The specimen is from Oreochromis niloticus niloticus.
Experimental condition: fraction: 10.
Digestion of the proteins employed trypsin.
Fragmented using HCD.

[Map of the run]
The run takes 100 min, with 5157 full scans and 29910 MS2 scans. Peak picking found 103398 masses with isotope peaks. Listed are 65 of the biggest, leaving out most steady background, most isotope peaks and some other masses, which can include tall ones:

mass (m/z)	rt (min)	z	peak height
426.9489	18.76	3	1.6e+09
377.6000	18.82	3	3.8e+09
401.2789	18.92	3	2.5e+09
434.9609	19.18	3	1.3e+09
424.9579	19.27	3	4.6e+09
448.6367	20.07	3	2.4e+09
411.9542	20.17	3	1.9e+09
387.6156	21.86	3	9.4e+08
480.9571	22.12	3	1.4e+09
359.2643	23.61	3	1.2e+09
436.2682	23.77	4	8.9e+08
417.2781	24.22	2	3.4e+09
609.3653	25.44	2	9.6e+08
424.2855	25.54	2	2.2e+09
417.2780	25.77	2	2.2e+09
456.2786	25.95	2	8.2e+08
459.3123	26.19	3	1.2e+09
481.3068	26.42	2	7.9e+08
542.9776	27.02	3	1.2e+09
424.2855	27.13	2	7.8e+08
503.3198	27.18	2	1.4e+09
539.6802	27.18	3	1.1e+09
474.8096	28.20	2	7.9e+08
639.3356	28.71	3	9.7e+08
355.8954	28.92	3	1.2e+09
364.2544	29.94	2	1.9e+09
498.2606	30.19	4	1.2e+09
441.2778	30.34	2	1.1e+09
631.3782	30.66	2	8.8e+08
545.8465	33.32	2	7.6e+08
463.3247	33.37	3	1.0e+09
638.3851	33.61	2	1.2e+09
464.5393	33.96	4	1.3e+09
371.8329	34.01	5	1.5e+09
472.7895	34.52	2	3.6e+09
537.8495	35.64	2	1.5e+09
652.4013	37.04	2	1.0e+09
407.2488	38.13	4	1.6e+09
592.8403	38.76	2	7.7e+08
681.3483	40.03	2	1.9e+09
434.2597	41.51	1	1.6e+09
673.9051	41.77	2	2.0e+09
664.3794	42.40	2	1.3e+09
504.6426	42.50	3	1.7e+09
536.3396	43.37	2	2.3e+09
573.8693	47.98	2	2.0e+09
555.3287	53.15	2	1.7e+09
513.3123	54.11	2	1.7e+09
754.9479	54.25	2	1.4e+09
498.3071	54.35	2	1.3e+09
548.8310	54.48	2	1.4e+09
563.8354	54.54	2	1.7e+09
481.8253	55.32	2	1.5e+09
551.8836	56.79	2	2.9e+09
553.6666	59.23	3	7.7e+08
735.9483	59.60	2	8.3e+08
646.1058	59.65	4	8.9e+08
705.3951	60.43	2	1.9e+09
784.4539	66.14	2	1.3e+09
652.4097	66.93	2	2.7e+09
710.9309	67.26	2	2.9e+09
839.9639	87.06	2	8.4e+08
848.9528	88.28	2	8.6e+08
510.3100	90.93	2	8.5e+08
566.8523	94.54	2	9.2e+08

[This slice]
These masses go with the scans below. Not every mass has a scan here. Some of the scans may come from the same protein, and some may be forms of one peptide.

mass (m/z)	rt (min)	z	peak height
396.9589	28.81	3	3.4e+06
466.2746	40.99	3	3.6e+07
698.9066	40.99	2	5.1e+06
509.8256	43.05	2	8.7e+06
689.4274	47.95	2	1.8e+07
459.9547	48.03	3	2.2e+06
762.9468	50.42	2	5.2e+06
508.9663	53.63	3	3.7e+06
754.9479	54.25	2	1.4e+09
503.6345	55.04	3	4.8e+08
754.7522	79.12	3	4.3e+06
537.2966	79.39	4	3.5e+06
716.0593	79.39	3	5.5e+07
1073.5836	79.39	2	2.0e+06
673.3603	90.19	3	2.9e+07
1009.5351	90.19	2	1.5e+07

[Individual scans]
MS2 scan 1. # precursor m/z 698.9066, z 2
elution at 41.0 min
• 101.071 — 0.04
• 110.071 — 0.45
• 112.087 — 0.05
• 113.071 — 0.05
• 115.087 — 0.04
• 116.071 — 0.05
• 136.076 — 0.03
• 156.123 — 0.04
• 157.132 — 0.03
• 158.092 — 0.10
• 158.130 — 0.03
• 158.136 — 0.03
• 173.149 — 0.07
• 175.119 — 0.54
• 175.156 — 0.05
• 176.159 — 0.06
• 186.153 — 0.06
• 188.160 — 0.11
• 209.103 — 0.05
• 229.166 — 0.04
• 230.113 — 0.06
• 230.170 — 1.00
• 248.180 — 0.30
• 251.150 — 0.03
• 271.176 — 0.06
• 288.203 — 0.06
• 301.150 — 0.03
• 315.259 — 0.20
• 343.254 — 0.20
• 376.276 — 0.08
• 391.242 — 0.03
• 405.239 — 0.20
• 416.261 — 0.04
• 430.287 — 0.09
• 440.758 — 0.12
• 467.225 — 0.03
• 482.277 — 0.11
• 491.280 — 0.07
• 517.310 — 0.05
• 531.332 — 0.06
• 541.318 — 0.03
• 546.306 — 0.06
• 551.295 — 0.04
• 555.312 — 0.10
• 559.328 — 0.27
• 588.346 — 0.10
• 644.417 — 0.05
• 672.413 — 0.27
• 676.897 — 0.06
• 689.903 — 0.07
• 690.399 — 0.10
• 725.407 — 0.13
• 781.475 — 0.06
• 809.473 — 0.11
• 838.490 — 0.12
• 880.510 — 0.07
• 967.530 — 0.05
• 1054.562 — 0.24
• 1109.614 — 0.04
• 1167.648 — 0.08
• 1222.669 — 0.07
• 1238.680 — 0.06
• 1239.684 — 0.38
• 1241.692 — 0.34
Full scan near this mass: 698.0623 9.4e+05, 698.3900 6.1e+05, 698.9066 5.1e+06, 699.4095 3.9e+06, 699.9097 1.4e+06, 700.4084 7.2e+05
First choice: [TMT6plex]-LSELHATQLR (99%)
Protein: Hemoglobin subunit alpha-B (LOC109201896, A0A669CMU2) (or a close relative)
Labelled peaks: imm(Q) (101.071), imm(H) (110.071), imm(R-NH3) (112.087), y(1)-NH3 (158.092), y(1) (175.119), internal HA (209.103), internal TQ (230.113), whole tag (230.170), internal LH (251.150), y(2)-NH3 (271.176), y(2) (288.203), internal ATQ (301.150), a(1) (315.259), b(1) (343.254), b(5)²⁺ (405.239), y(3) (416.261), b(2) (430.287), b(6)²⁺ (440.758), internal SELH (467.225), b(7)-H2O²⁺ (482.277), b(7)²⁺ (491.280), y(4) (517.310), a(3) (531.332), b(3)-H2O (541.318), b(8)-H2O²⁺ (546.306), b(8)²⁺ (555.312), b(3) (559.328), y(5) (588.346), a(4) (644.417), b(4) (672.413), parent-H2O²⁺ (689.903), parent-NH3²⁺ (690.399), y(6) (725.407), a(5) (781.475), b(5) (809.473), y(7) (838.490), b(6) (880.510), y(8) (967.530), y(9) (1054.562), b(8) (1109.614)

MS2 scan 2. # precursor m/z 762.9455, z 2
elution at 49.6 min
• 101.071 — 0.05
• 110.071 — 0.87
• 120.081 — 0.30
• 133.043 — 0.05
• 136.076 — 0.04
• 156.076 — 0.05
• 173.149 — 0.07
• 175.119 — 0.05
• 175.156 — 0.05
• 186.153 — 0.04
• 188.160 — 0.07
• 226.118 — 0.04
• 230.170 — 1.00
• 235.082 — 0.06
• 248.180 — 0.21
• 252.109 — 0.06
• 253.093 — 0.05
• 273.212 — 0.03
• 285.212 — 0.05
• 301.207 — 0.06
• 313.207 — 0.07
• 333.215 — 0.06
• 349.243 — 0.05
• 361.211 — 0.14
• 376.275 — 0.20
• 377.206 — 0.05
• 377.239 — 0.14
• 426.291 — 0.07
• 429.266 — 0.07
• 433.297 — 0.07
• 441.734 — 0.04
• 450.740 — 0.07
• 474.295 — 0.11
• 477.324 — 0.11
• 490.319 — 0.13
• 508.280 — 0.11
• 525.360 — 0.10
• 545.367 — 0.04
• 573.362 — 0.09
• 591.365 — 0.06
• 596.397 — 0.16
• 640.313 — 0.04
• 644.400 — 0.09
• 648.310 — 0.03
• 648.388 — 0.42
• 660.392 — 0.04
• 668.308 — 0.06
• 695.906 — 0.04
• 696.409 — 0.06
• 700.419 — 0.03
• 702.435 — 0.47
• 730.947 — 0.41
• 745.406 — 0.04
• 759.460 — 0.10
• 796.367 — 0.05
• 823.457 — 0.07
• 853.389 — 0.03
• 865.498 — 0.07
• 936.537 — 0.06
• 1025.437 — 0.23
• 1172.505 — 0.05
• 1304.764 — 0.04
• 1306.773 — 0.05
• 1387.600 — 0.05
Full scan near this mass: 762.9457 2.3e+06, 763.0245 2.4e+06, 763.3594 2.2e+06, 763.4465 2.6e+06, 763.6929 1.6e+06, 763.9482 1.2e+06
First choice: [TMT6plex]-M[Oxidation]LVAYPQTK[TMT6plex] (90%)
Protein: Hemoglobin subunit alpha-B (LOC109201896, A0A669CMU2) (or a close relative)
Labelled peaks: imm(Q) (101.071), imm(Y) (136.076), whole tag (230.170), y(1) (376.275), b(1) (377.206), b(2)-CH4SO (426.291), y(2) (477.324), b(3)-CH4SO (525.360), b(4)-CH4SO (596.397), b(4) (660.392), y(4) (702.435), parent-CH4SO²⁺ (730.947), b(5)-CH4SO (759.460), b(5) (823.457), y(5) (865.498), y(6) (936.537)

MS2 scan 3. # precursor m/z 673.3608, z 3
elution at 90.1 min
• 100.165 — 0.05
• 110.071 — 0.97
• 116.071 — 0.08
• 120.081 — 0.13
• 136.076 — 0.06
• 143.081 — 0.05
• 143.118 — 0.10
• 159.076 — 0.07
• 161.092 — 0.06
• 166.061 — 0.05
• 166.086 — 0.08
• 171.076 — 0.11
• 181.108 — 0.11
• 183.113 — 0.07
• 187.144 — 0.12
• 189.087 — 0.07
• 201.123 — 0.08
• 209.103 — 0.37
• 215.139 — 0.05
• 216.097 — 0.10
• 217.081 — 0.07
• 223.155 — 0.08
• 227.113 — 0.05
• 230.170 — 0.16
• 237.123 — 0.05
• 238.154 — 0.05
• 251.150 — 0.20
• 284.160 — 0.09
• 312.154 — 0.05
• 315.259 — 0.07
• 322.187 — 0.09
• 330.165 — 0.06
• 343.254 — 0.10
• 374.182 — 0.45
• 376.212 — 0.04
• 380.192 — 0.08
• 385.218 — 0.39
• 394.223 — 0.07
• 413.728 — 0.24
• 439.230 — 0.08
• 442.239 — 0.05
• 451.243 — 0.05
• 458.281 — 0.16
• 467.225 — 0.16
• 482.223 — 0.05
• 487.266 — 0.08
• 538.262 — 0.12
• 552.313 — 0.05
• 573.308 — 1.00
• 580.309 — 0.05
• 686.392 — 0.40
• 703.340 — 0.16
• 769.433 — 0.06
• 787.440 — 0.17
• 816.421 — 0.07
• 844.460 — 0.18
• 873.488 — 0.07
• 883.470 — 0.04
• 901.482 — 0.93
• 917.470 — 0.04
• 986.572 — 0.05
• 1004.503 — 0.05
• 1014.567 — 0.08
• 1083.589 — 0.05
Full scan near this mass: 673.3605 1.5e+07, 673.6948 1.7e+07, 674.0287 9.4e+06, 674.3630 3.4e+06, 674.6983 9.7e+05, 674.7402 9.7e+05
First choice: [TMT6plex]-IDDLTGGLSTLSELHAF (99%)
Protein: Hemoglobin subunit alpha-B (LOC109201896, A0A669CMU2) (or a close relative)
Labelled peaks: imm(H) (110.071), imm(F) (120.081), internal TG (159.076), internal ST-CO (161.092), y(1) (166.086), internal ST-H2O (171.076), internal HA-CO (181.108), internal LS-H2O (183.113), internal LT-CO (187.144), internal ST (189.087), internal LS (201.123), internal HA (209.103), internal LT (215.139), internal TGG (216.097), internal SE (217.081), internal LH-CO (223.155), whole tag (230.170), y(2) (237.123), internal LH (251.150), internal DLT-H2O (312.154), a(1) (315.259), internal LHA (322.187), internal DLT (330.165), b(1) (343.254), y(3) (374.182), internal ELH (380.192), b(2) (458.281), internal SELH (467.225), y(4) (487.266), b(3) (573.308), b(4) (686.392), y(6) (703.340), b(5)-H2O (769.433), b(5) (787.440), y(7) (816.421), b(6) (844.460), a(7) (873.488), b(7)-H2O (883.470), b(7) (901.482), y(8) (917.470), a(8) (986.572), y(9) (1004.503), b(8) (1014.567), b(9)-H2O (1083.589)

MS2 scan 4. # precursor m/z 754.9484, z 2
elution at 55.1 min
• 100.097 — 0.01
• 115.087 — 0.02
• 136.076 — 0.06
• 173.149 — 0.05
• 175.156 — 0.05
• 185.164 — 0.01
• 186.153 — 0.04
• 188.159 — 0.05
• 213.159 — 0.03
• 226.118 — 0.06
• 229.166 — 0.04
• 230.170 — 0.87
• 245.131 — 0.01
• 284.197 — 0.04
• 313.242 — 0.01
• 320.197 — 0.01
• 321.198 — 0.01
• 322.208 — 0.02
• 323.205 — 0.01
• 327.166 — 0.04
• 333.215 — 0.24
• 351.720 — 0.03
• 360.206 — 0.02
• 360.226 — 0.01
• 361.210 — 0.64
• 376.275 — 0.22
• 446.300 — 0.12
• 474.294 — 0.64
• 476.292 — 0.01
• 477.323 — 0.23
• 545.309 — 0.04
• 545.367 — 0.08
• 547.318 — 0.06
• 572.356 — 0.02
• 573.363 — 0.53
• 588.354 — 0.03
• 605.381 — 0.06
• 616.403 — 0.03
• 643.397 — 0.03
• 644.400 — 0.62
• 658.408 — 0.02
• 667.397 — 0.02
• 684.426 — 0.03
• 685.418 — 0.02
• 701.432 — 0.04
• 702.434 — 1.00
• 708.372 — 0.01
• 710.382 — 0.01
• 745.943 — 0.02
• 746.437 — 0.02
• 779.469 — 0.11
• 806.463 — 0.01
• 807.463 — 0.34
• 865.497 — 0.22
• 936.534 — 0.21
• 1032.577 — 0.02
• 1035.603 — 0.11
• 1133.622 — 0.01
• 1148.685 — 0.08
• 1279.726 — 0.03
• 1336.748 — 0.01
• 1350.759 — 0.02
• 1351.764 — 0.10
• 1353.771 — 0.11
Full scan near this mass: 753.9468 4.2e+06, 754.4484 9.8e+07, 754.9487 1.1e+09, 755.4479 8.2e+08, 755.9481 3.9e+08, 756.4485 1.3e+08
Compared with scan 2, this peptide measures about 15.99 Da lighter. The peaks in common include scan 2's y(1), y(2), y(4), y(5) and y(6). Moved by the same mass: that scan's b(1) to 361.210, b(4) to 644.400, b(5) to 807.463.
First choice: [TMT6plex]-MLVAYPQTK[TMT6plex] (99%)
Protein: Hemoglobin subunit alpha-B (LOC109201896, A0A669CMU2) (or a close relative)
Labelled peaks: imm(Y) (136.076), internal LV-CO (185.164), internal LV (213.159), internal PQ (226.118), whole tag (230.170), internal LVA (284.197), internal PQT (327.166), a(1) (333.215), y(4)²⁺ (351.720), b(1) (361.210), y(1) (376.275), a(2) (446.300), b(2) (474.294), y(2) (477.323), a(3) (545.367), b(3) (573.363), y(3)-NH3 (588.354), y(3) (605.381), a(4) (616.403), b(4) (644.400), y(4)-H2O (684.426), y(4) (702.434), parent-H2O²⁺ (745.943), parent-NH3²⁺ (746.437), a(5) (779.469), b(5) (807.463), y(5) (865.497), y(6) (936.534), b(7) (1032.577), y(7) (1035.603), b(8) (1133.622), y(8) (1148.685)

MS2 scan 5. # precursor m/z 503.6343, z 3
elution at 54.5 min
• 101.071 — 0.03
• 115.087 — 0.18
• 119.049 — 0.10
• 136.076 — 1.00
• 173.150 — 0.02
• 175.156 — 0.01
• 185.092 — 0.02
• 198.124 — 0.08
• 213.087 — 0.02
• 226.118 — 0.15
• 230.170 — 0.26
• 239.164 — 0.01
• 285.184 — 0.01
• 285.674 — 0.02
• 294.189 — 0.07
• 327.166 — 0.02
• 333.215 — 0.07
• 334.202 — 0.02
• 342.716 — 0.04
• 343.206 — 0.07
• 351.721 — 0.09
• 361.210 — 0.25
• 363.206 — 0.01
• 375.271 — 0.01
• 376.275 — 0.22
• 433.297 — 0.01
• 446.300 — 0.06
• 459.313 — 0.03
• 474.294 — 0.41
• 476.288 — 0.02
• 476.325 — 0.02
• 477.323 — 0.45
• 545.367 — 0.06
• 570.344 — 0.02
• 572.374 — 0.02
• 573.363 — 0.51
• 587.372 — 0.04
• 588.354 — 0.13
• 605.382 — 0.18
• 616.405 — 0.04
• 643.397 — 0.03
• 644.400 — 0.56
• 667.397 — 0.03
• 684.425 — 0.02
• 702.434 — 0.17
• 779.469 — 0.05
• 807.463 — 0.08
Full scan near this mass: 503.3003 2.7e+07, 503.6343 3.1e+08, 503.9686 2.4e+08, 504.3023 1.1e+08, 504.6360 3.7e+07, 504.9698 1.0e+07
The same neutral mass as scan 4, at another charge. Shared peaks include scan 4's b(3), b(4), b(5), y(1), y(2), y(3), y(4) and y(4)²⁺.
First choice: [TMT6plex]-MLVAYPQTK[TMT6plex] (99%)
Protein: Hemoglobin subunit alpha-B (LOC109201896, A0A669CMU2) (or a close relative)
Labelled peaks: imm(Q) (101.071), imm(Y) (136.076), internal PQ-CO (198.124), internal PQ (226.118), whole tag (230.170), y(2)²⁺ (239.164), y(3)-H2O²⁺ (294.189), internal PQT (327.166), a(1) (333.215), y(4)-H2O²⁺ (342.716), y(4)-NH3²⁺ (343.206), y(4)²⁺ (351.721), b(1) (361.210), y(1) (376.275), a(2) (446.300), y(2)-H2O (459.313), b(2) (474.294), y(2) (477.323), a(3) (545.367), b(3) (573.363), y(3)-H2O (587.372), y(3)-NH3 (588.354), y(3) (605.382), a(4) (616.405), b(4) (644.400), y(4)-H2O (684.425), y(4) (702.434), a(5) (779.469), b(5) (807.463)

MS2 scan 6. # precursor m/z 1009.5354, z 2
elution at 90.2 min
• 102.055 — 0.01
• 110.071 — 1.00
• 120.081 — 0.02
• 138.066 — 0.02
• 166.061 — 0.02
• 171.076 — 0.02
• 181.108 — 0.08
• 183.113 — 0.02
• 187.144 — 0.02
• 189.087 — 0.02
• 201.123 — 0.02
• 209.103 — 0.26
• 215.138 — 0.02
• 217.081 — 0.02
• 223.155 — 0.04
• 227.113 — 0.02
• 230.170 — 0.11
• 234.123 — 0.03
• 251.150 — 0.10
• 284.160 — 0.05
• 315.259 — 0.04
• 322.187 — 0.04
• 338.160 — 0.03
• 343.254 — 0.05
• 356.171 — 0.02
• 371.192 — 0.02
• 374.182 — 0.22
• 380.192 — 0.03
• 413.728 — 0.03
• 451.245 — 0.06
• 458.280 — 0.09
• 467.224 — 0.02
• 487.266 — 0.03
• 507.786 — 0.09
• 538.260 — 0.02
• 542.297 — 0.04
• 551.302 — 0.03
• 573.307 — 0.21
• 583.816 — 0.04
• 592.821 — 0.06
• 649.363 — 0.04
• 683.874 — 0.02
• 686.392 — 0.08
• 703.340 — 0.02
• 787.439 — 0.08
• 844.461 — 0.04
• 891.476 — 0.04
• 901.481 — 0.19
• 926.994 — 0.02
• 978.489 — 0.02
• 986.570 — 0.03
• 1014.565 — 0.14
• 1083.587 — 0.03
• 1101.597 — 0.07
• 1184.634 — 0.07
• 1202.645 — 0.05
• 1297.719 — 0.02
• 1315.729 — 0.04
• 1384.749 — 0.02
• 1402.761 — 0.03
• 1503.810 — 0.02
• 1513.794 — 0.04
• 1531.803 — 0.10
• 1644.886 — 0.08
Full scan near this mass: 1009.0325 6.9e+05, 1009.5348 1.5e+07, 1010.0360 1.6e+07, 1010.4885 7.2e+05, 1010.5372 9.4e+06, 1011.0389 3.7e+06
Same neutral mass as scan 3, at another charge and at about the same time. Recurring here: scan 3's b(4), b(5), b(6), b(7), b(8), y(3), y(4) and y(6).
First choice: [TMT6plex]-IDDLTGGLSTLSELHAF (99%)
Protein: Hemoglobin subunit alpha-B (LOC109201896, A0A669CMU2) (or a close relative)
Labelled peaks: imm(E) (102.055), imm(H) (110.071), imm(F) (120.081), internal ST-H2O (171.076), internal HA-CO (181.108), internal LS-H2O (183.113), internal LT-CO (187.144), internal ST (189.087), internal LS (201.123), internal HA (209.103), internal LT (215.138), internal SE (217.081), internal LH-CO (223.155), whole tag (230.170), internal LH (251.150), a(1) (315.259), internal LHA (322.187), b(1) (343.254), y(3)-H2O (356.171), y(3) (374.182), internal ELH (380.192), b(2) (458.280), internal SELH (467.224), y(4) (487.266), b(3) (573.307), b(4) (686.392), y(6) (703.340), b(5) (787.439), b(6) (844.461), b(15)²⁺ (891.476), b(7) (901.481), b(16)²⁺ (926.994), a(8) (986.570), b(8) (1014.565), b(9)-H2O (1083.587), b(9) (1101.597), b(10)-H2O (1184.634), b(10) (1202.645), b(11)-H2O (1297.719), b(11) (1315.729), b(12)-H2O (1384.749), b(12) (1402.761), a(13) (1503.810), b(13)-H2O (1513.794), b(13) (1531.803), b(14) (1644.886)

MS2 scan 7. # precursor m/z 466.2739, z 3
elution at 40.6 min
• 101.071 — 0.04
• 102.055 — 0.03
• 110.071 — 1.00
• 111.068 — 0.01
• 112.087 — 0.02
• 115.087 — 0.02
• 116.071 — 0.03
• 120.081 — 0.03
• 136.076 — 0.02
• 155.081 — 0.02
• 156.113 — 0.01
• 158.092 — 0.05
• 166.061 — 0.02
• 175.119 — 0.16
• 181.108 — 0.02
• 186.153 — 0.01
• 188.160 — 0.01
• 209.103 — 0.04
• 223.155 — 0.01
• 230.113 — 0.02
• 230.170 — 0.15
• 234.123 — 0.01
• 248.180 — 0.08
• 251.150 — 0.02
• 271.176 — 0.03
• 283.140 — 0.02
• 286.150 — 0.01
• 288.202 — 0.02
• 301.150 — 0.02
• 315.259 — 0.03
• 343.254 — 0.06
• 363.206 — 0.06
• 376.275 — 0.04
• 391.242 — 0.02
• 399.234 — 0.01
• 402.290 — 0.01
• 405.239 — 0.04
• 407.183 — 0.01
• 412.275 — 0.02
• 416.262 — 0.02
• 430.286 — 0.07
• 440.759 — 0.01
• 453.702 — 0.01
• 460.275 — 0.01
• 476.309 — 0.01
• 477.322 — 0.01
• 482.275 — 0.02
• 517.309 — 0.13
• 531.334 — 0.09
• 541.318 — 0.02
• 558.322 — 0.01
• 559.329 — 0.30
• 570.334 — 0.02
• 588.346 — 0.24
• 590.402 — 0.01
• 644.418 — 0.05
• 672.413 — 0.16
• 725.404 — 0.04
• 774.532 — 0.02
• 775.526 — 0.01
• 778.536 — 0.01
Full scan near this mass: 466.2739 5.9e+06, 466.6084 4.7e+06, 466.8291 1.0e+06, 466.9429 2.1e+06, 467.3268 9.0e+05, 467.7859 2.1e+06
Same neutral mass as scan 1, in a different charge state and at about the same time. Recurring here: scan 1's b(5)²⁺, b(6)²⁺, y(1), y(2), y(3), y(4), y(5) and y(6).
First choice: [TMT6plex]-LSELHATQLR (99%)
Protein: Hemoglobin subunit alpha-B (LOC109201896, A0A669CMU2) (or a close relative)
Labelled peaks: imm(Q) (101.071), imm(E) (102.055), imm(H) (110.071), imm(R-NH3) (112.087), y(1)-NH3 (158.092), y(1) (175.119), internal HA-CO (181.108), internal HA (209.103), internal LH-CO (223.155), internal TQ (230.113), whole tag (230.170), internal LH (251.150), y(2)-NH3 (271.176), internal ATQ-H2O (283.140), y(2) (288.202), internal ATQ (301.150), a(1) (315.259), b(1) (343.254), y(6)²⁺ (363.206), y(3)-NH3 (399.234), a(2) (402.290), b(5)²⁺ (405.239), b(2)-H2O (412.275), y(3) (416.262), b(2) (430.286), b(6)²⁺ (440.759), parent-H2O³⁺ (460.275), b(7)-H2O²⁺ (482.275), y(4) (517.309), a(3) (531.334), b(3)-H2O (541.318), b(3) (559.329), y(5)-H2O (570.334), y(5) (588.346), a(4) (644.418), b(4) (672.413), y(6) (725.404)

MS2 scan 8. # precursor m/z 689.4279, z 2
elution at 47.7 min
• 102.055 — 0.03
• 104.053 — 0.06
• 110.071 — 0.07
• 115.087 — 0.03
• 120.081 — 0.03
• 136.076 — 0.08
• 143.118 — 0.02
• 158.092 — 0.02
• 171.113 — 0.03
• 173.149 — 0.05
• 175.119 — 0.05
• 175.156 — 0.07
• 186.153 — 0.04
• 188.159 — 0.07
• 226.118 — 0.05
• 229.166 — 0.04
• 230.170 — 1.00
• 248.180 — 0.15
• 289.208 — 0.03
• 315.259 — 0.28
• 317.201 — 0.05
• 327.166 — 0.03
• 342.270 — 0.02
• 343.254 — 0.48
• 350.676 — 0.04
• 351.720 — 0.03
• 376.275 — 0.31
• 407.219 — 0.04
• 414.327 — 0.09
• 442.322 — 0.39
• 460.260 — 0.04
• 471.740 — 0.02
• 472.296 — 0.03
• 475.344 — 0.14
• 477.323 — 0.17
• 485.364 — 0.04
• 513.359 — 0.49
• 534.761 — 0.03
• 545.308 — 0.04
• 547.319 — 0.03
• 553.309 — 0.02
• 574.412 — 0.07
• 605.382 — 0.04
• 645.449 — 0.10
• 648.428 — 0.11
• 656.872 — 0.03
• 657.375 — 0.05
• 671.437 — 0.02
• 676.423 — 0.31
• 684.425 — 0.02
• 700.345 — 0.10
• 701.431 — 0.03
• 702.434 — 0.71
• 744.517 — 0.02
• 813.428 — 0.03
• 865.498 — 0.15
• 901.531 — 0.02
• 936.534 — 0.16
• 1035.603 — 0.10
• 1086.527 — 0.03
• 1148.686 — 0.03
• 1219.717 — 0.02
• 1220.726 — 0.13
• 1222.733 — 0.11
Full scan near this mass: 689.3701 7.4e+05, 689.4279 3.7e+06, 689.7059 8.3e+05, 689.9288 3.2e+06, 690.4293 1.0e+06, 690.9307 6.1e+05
Relative to scan 5, the neutral mass is about 131.04 Da lighter. Recurring here: that scan's y(1), y(2), y(3), y(4) and y(4)²⁺. Moved by the same mass: scan 5's b(2) to 343.254 (b(1) here), b(3) to 442.322 (b(2) here), b(4) to 513.359 (b(3) here), b(5) to 676.423 (b(4) here).
First choice: [TMT6plex]-LVAYPQTK[TMT6plex] (99%)
Protein: Hemoglobin subunit alpha-B (LOC109201896, A0A669CMU2) (or a close relative)
Labelled peaks: imm(Y) (136.076), internal VA-CO (143.118), internal VA (171.113), internal PQ (226.118), whole tag (230.170), a(1) (315.259), internal PQT (327.166), b(1) (343.254), y(4)²⁺ (351.720), y(1) (376.275), a(2) (414.327), b(2) (442.322), y(6)-NH3²⁺ (460.260), y(2) (477.323), a(3) (485.364), b(3) (513.359), y(3) (605.382), a(4) (648.428), b(4) (676.423), y(4)-H2O (684.425), y(4) (702.434), y(5) (865.498), b(6) (901.531), y(6) (936.534), y(7) (1035.603)

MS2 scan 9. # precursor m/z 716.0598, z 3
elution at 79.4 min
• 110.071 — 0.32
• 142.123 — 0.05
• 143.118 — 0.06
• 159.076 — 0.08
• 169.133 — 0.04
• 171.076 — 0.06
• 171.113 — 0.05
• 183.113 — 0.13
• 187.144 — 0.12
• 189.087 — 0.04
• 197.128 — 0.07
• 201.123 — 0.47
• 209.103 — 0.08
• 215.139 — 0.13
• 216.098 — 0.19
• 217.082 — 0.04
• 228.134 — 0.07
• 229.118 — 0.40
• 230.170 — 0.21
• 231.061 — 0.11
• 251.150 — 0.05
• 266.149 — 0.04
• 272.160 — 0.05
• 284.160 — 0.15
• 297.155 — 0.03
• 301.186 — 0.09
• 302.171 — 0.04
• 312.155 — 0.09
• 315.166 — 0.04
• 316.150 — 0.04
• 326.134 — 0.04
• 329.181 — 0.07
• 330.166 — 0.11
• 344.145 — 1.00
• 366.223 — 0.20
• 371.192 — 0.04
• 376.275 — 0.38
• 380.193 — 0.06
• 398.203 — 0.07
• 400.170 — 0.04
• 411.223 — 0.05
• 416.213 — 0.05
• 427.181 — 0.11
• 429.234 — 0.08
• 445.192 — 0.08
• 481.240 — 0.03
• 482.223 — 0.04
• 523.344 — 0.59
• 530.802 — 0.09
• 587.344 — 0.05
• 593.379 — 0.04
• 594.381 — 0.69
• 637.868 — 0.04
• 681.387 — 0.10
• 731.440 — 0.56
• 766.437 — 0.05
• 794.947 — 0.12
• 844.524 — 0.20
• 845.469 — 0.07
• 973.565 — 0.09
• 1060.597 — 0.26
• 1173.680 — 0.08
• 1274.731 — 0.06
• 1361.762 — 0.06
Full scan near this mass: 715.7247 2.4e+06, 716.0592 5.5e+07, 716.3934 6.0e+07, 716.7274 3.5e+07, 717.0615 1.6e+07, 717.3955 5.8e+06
First choice: IDDLTGGLSTLSELHAFK[TMT6plex] (99%)
Protein: Hemoglobin subunit alpha-B (LOC109201896, A0A669CMU2) (or a close relative)
Labelled peaks: imm(H) (110.071), internal GL-CO (143.118), internal TG (159.076), internal ST-H2O (171.076), internal GL (171.113), internal LT-CO (187.144), internal ST (189.087), internal LT-H2O (197.128), a(2) (201.123), internal HA (209.103), internal LT (215.139), internal TGG (216.098), internal SE (217.082), internal GGL (228.134), b(2) (229.118), whole tag (230.170), internal DD (231.061), internal LH (251.150), internal LTG (272.160), internal LST-H2O (284.160), internal LST (302.171), internal DLT-H2O (312.155), internal GGLS (315.166), a(3) (316.150), b(3)-H2O (326.134), internal LTGG (329.181), internal DLT (330.166), b(3) (344.145), y(4)²⁺ (366.223), y(1) (376.275), internal ELH (380.193), internal DDLT (445.192), y(2) (523.344), y(7)²⁺ (530.802), y(8)²⁺ (587.344), y(3) (594.381), y(9)²⁺ (637.868), y(10)²⁺ (681.387), y(4) (731.440), y(12)²⁺ (766.437), y(13)²⁺ (794.947), y(5) (844.524), y(14)²⁺ (845.469), y(6) (973.565), y(7) (1060.597), y(8) (1173.680), y(9) (1274.731), y(10) (1361.762)

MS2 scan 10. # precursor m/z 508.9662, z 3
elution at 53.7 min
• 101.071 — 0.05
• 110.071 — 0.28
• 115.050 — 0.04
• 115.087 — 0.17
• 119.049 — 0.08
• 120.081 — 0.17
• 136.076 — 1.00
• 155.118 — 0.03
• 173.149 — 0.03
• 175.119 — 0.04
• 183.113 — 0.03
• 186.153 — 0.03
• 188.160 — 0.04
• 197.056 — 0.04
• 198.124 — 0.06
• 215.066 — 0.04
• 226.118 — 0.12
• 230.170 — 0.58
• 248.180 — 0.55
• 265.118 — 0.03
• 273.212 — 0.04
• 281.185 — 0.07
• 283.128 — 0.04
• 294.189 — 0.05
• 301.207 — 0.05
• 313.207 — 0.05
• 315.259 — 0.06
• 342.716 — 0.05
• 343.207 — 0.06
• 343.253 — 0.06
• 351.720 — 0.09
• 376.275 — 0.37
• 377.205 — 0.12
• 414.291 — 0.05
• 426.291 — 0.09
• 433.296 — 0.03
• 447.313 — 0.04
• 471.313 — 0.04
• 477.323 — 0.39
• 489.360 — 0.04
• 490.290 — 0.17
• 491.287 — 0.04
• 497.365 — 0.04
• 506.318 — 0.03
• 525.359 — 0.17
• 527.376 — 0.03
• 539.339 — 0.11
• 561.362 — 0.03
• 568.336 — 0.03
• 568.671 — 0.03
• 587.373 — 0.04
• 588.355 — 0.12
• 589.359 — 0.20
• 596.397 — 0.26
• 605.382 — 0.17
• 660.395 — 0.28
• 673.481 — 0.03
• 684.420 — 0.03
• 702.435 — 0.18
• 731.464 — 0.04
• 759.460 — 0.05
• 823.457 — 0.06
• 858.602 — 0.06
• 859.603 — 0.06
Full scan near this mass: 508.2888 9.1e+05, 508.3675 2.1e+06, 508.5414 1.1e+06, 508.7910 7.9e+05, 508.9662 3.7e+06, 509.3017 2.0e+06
The same neutral mass as scan 2, at another charge, but 4 min later. Shared peaks include scan 2's b(1), b(4), b(5), y(1), y(2) and y(4).
First choice: [TMT6plex]-M[Oxidation]LVAYPQTK[TMT6plex] (99%)
Protein: Hemoglobin subunit alpha-B (LOC109201896, A0A669CMU2) (or a close relative)
Labelled peaks: imm(Q) (101.071), imm(Y) (136.076), internal PQ-CO (198.124), internal PQ (226.118), whole tag (230.170), y(3)-H2O²⁺ (294.189), y(4)-H2O²⁺ (342.716), y(4)-NH3²⁺ (343.207), y(4)²⁺ (351.720), y(1) (376.275), b(1) (377.205), b(2)-CH4SO (426.291), y(2) (477.323), b(2) (490.290), b(3)-CH4SO (525.359), a(3) (561.362), y(3)-H2O (587.373), y(3)-NH3 (588.355), b(3) (589.359), b(4)-CH4SO (596.397), y(3) (605.382), b(4) (660.395), y(4)-H2O (684.420), y(4) (702.435), b(5)-CH4SO (759.460), b(5) (823.457)

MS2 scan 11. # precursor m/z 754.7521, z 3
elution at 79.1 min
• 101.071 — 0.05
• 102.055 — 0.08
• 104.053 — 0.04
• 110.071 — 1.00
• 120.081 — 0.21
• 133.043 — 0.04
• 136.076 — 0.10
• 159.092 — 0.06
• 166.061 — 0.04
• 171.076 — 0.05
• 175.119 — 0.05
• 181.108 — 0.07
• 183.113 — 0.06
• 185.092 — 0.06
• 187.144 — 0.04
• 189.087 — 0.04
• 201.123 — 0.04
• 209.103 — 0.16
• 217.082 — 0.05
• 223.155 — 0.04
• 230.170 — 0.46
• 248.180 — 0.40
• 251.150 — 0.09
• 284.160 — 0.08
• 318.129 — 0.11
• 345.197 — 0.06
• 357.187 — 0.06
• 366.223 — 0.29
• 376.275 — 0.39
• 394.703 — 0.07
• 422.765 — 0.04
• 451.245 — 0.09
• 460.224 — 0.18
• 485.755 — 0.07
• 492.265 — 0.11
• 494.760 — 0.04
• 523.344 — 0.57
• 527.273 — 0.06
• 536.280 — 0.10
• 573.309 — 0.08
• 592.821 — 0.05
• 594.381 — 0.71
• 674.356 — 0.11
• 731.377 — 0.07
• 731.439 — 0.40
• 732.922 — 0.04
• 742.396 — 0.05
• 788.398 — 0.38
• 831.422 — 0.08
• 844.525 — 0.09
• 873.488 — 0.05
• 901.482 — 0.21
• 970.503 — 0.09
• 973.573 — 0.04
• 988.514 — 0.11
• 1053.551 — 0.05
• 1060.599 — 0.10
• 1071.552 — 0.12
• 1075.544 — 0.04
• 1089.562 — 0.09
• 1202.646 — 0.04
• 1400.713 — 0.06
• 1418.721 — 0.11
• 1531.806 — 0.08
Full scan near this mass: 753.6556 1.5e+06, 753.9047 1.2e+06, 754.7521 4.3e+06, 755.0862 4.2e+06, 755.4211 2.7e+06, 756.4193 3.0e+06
Compared with scan 9, the neutral mass is about 116.08 Da heavier. Shared peaks include that scan's y(1), y(2), y(3), y(4), y(4)²⁺, y(5), y(6) and y(7). Moved by the same mass: scan 9's b(2) to 345.197 (b(1) here), b(3) to 460.224 (b(2) here).
First choice: [TMT6plex]-DDLTGGLSTLSELHAFK[TMT6plex] (99%)
Protein: Hemoglobin subunit alpha-B (LOC109201896, A0A669CMU2) (or a close relative)
Labelled peaks: imm(E) (102.055), imm(H) (110.071), imm(F) (120.081), internal ST-H2O (171.076), internal HA-CO (181.108), internal LS-H2O (183.113), internal ST (189.087), internal LS (201.123), internal HA (209.103), internal SE (217.082), internal LH-CO (223.155), whole tag (230.170), internal LH (251.150), b(1) (345.197), y(4)²⁺ (366.223), y(1) (376.275), y(5)²⁺ (422.765), b(2) (460.224), y(2) (523.344), b(3) (573.309), y(3) (594.381), b(4) (674.356), b(5) (731.377), y(4) (731.439), b(6) (788.398), y(5) (844.525), a(7) (873.488), b(7) (901.482), b(8)-H2O (970.503), y(6) (973.573), b(8) (988.514), y(7) (1060.599), b(9)-H2O (1071.552), b(9) (1089.562), b(10) (1202.646), b(12)-H2O (1400.713), b(12) (1418.721), b(13) (1531.806)

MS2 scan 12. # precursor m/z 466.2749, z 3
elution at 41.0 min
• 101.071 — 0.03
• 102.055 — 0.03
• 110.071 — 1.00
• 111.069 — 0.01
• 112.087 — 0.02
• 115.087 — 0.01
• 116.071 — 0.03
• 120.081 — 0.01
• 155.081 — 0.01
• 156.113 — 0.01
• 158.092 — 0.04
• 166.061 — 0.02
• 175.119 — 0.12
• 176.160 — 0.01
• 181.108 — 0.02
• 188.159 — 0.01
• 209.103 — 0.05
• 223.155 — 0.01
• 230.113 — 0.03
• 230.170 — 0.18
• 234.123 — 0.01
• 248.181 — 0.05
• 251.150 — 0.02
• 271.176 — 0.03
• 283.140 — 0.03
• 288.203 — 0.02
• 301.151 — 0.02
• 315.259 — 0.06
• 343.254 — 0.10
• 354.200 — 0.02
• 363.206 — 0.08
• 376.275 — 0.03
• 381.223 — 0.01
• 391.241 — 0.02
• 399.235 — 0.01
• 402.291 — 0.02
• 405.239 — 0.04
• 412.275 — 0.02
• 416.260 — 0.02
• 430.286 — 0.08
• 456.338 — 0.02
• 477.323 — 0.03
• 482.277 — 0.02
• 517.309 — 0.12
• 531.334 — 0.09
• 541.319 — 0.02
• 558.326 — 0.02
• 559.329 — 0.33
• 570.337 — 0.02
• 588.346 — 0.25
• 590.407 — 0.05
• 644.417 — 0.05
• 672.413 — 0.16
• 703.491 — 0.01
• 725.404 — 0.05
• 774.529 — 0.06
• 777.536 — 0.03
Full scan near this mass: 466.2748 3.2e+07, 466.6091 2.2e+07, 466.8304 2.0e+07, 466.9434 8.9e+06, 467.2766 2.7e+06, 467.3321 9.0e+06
Same precursor as scan 7 and at about the same time. Recurring here: scan 7's b(5)²⁺, y(1), y(2), y(3), y(4), y(5), y(6) and y(6)²⁺.
First choice: [TMT6plex]-LSELHATQLR (99%)
Protein: Hemoglobin subunit alpha-B (LOC109201896, A0A669CMU2) (or a close relative)
Labelled peaks: imm(Q) (101.071), imm(E) (102.055), imm(H) (110.071), imm(R-NH3) (112.087), y(1)-NH3 (158.092), y(1) (175.119), internal HA-CO (181.108), internal HA (209.103), internal LH-CO (223.155), internal TQ (230.113), whole tag (230.170), internal LH (251.150), y(2)-NH3 (271.176), internal ATQ-H2O (283.140), y(2) (288.203), internal ATQ (301.151), a(1) (315.259), b(1) (343.254), y(6)-H2O²⁺ (354.200), y(6)²⁺ (363.206), y(3)-NH3 (399.235), a(2) (402.291), b(5)²⁺ (405.239), b(2)-H2O (412.275), y(3) (416.260), b(2) (430.286), b(7)-H2O²⁺ (482.277), y(4) (517.309), a(3) (531.334), b(3)-H2O (541.319), b(3) (559.329), y(5)-H2O (570.337), y(5) (588.346), a(4) (644.417), b(4) (672.413), y(6) (725.404)

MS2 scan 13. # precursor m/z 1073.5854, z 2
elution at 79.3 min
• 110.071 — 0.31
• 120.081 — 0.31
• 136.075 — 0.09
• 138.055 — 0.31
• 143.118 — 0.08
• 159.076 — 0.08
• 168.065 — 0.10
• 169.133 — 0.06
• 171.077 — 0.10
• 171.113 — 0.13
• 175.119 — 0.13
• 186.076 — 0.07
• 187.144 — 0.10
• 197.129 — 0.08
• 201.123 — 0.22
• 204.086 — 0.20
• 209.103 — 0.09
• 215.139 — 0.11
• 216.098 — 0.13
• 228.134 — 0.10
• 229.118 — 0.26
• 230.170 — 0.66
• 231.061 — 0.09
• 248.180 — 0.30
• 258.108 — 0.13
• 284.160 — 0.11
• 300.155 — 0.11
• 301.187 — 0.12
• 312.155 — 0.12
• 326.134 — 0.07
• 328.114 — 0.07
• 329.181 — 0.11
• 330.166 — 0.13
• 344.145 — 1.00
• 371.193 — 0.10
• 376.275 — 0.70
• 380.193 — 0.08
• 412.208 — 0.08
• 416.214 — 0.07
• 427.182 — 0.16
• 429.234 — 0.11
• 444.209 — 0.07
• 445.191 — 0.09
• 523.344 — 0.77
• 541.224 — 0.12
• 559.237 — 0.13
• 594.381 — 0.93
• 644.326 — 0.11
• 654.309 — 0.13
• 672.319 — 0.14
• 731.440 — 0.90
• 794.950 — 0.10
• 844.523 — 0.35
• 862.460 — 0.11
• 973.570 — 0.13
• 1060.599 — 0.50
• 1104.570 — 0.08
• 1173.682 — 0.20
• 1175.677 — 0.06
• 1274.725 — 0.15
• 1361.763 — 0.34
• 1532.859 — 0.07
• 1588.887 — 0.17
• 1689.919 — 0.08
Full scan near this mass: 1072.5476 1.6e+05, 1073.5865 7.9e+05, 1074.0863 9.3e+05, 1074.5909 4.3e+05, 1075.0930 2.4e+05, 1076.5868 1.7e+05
The same neutral mass as scan 9, in a different charge state and at about the same time. Shared peaks include that scan's y(4), y(5), y(6), y(7), y(8), y(9), y(10) and y(13)²⁺.
First choice: IDDLTGGLSTLSELHAFK[TMT6plex] (98%)
Protein: Hemoglobin subunit alpha-B (LOC109201896, A0A669CMU2) (or a close relative)
Labelled peaks: imm(H) (110.071), imm(F) (120.081), internal GL-CO (143.118), internal TG (159.076), internal GL (171.113), internal LT-CO (187.144), internal LT-H2O (197.129), a(2) (201.123), internal HA (209.103), internal LT (215.139), internal TGG (216.098), internal GGL (228.134), b(2) (229.118), whole tag (230.170), internal DD (231.061), internal DLT-H2O (312.155), b(3)-H2O (326.134), internal LTGG (329.181), internal DLT (330.166), b(3) (344.145), y(1) (376.275), internal ELH (380.193), internal DDLT (445.191), y(2) (523.344), y(3) (594.381), a(7) (644.326), b(7)-H2O (654.309), b(7) (672.319), y(4) (731.440), y(13)²⁺ (794.950), y(5) (844.523), y(6) (973.570), y(7) (1060.599), y(8) (1173.682), y(9) (1274.725), y(10) (1361.763), y(13) (1588.887)

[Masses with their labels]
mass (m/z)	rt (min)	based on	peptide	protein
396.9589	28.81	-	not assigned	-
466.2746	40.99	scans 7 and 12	[TMT6plex]-LSELHATQLR	Hemoglobin subunit alpha-B (A0A669CMU2) (or a close relative)
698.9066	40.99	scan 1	[TMT6plex]-LSELHATQLR	Hemoglobin subunit alpha-B (A0A669CMU2) (or a close relative)
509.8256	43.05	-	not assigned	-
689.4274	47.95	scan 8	[TMT6plex]-LVAYPQTK[TMT6plex]	Hemoglobin subunit alpha-B (A0A669CMU2) (or a close relative)
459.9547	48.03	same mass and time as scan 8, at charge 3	[TMT6plex]-LVAYPQTK[TMT6plex]	Hemoglobin subunit alpha-B (A0A669CMU2) (or a close relative)
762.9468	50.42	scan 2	[TMT6plex]-M[Oxidation]LVAYPQTK[TMT6plex]	Hemoglobin subunit alpha-B (A0A669CMU2) (or a close relative)
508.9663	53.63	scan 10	[TMT6plex]-M[Oxidation]LVAYPQTK[TMT6plex]	Hemoglobin subunit alpha-B (A0A669CMU2) (or a close relative)
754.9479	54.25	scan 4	[TMT6plex]-MLVAYPQTK[TMT6plex]	Hemoglobin subunit alpha-B (A0A669CMU2) (or a close relative)
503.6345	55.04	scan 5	[TMT6plex]-MLVAYPQTK[TMT6plex]	Hemoglobin subunit alpha-B (A0A669CMU2) (or a close relative)
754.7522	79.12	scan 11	[TMT6plex]-DDLTGGLSTLSELHAFK[TMT6plex]	Hemoglobin subunit alpha-B (A0A669CMU2) (or a close relative)
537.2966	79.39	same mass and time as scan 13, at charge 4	IDDLTGGLSTLSELHAFK[TMT6plex]	Hemoglobin subunit alpha-B (A0A669CMU2) (or a close relative)
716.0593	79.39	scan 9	IDDLTGGLSTLSELHAFK[TMT6plex]	Hemoglobin subunit alpha-B (A0A669CMU2) (or a close relative)
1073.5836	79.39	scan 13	IDDLTGGLSTLSELHAFK[TMT6plex]	Hemoglobin subunit alpha-B (A0A669CMU2) (or a close relative)
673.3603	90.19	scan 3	[TMT6plex]-IDDLTGGLSTLSELHAF	Hemoglobin subunit alpha-B (A0A669CMU2) (or a close relative)
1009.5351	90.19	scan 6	[TMT6plex]-IDDLTGGLSTLSELHAF	Hemoglobin subunit alpha-B (A0A669CMU2) (or a close relative)

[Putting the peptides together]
- Scans 1, 2, 3, 4, 5, 6, 7, 8, 9, 10, 11, 12 and 13: 6 peptides of Hemoglobin subunit alpha-B (LOC109201896, A0A669CMU2). These scans cover residues 109-126, 176-184 and 211-220 of its 269 residues.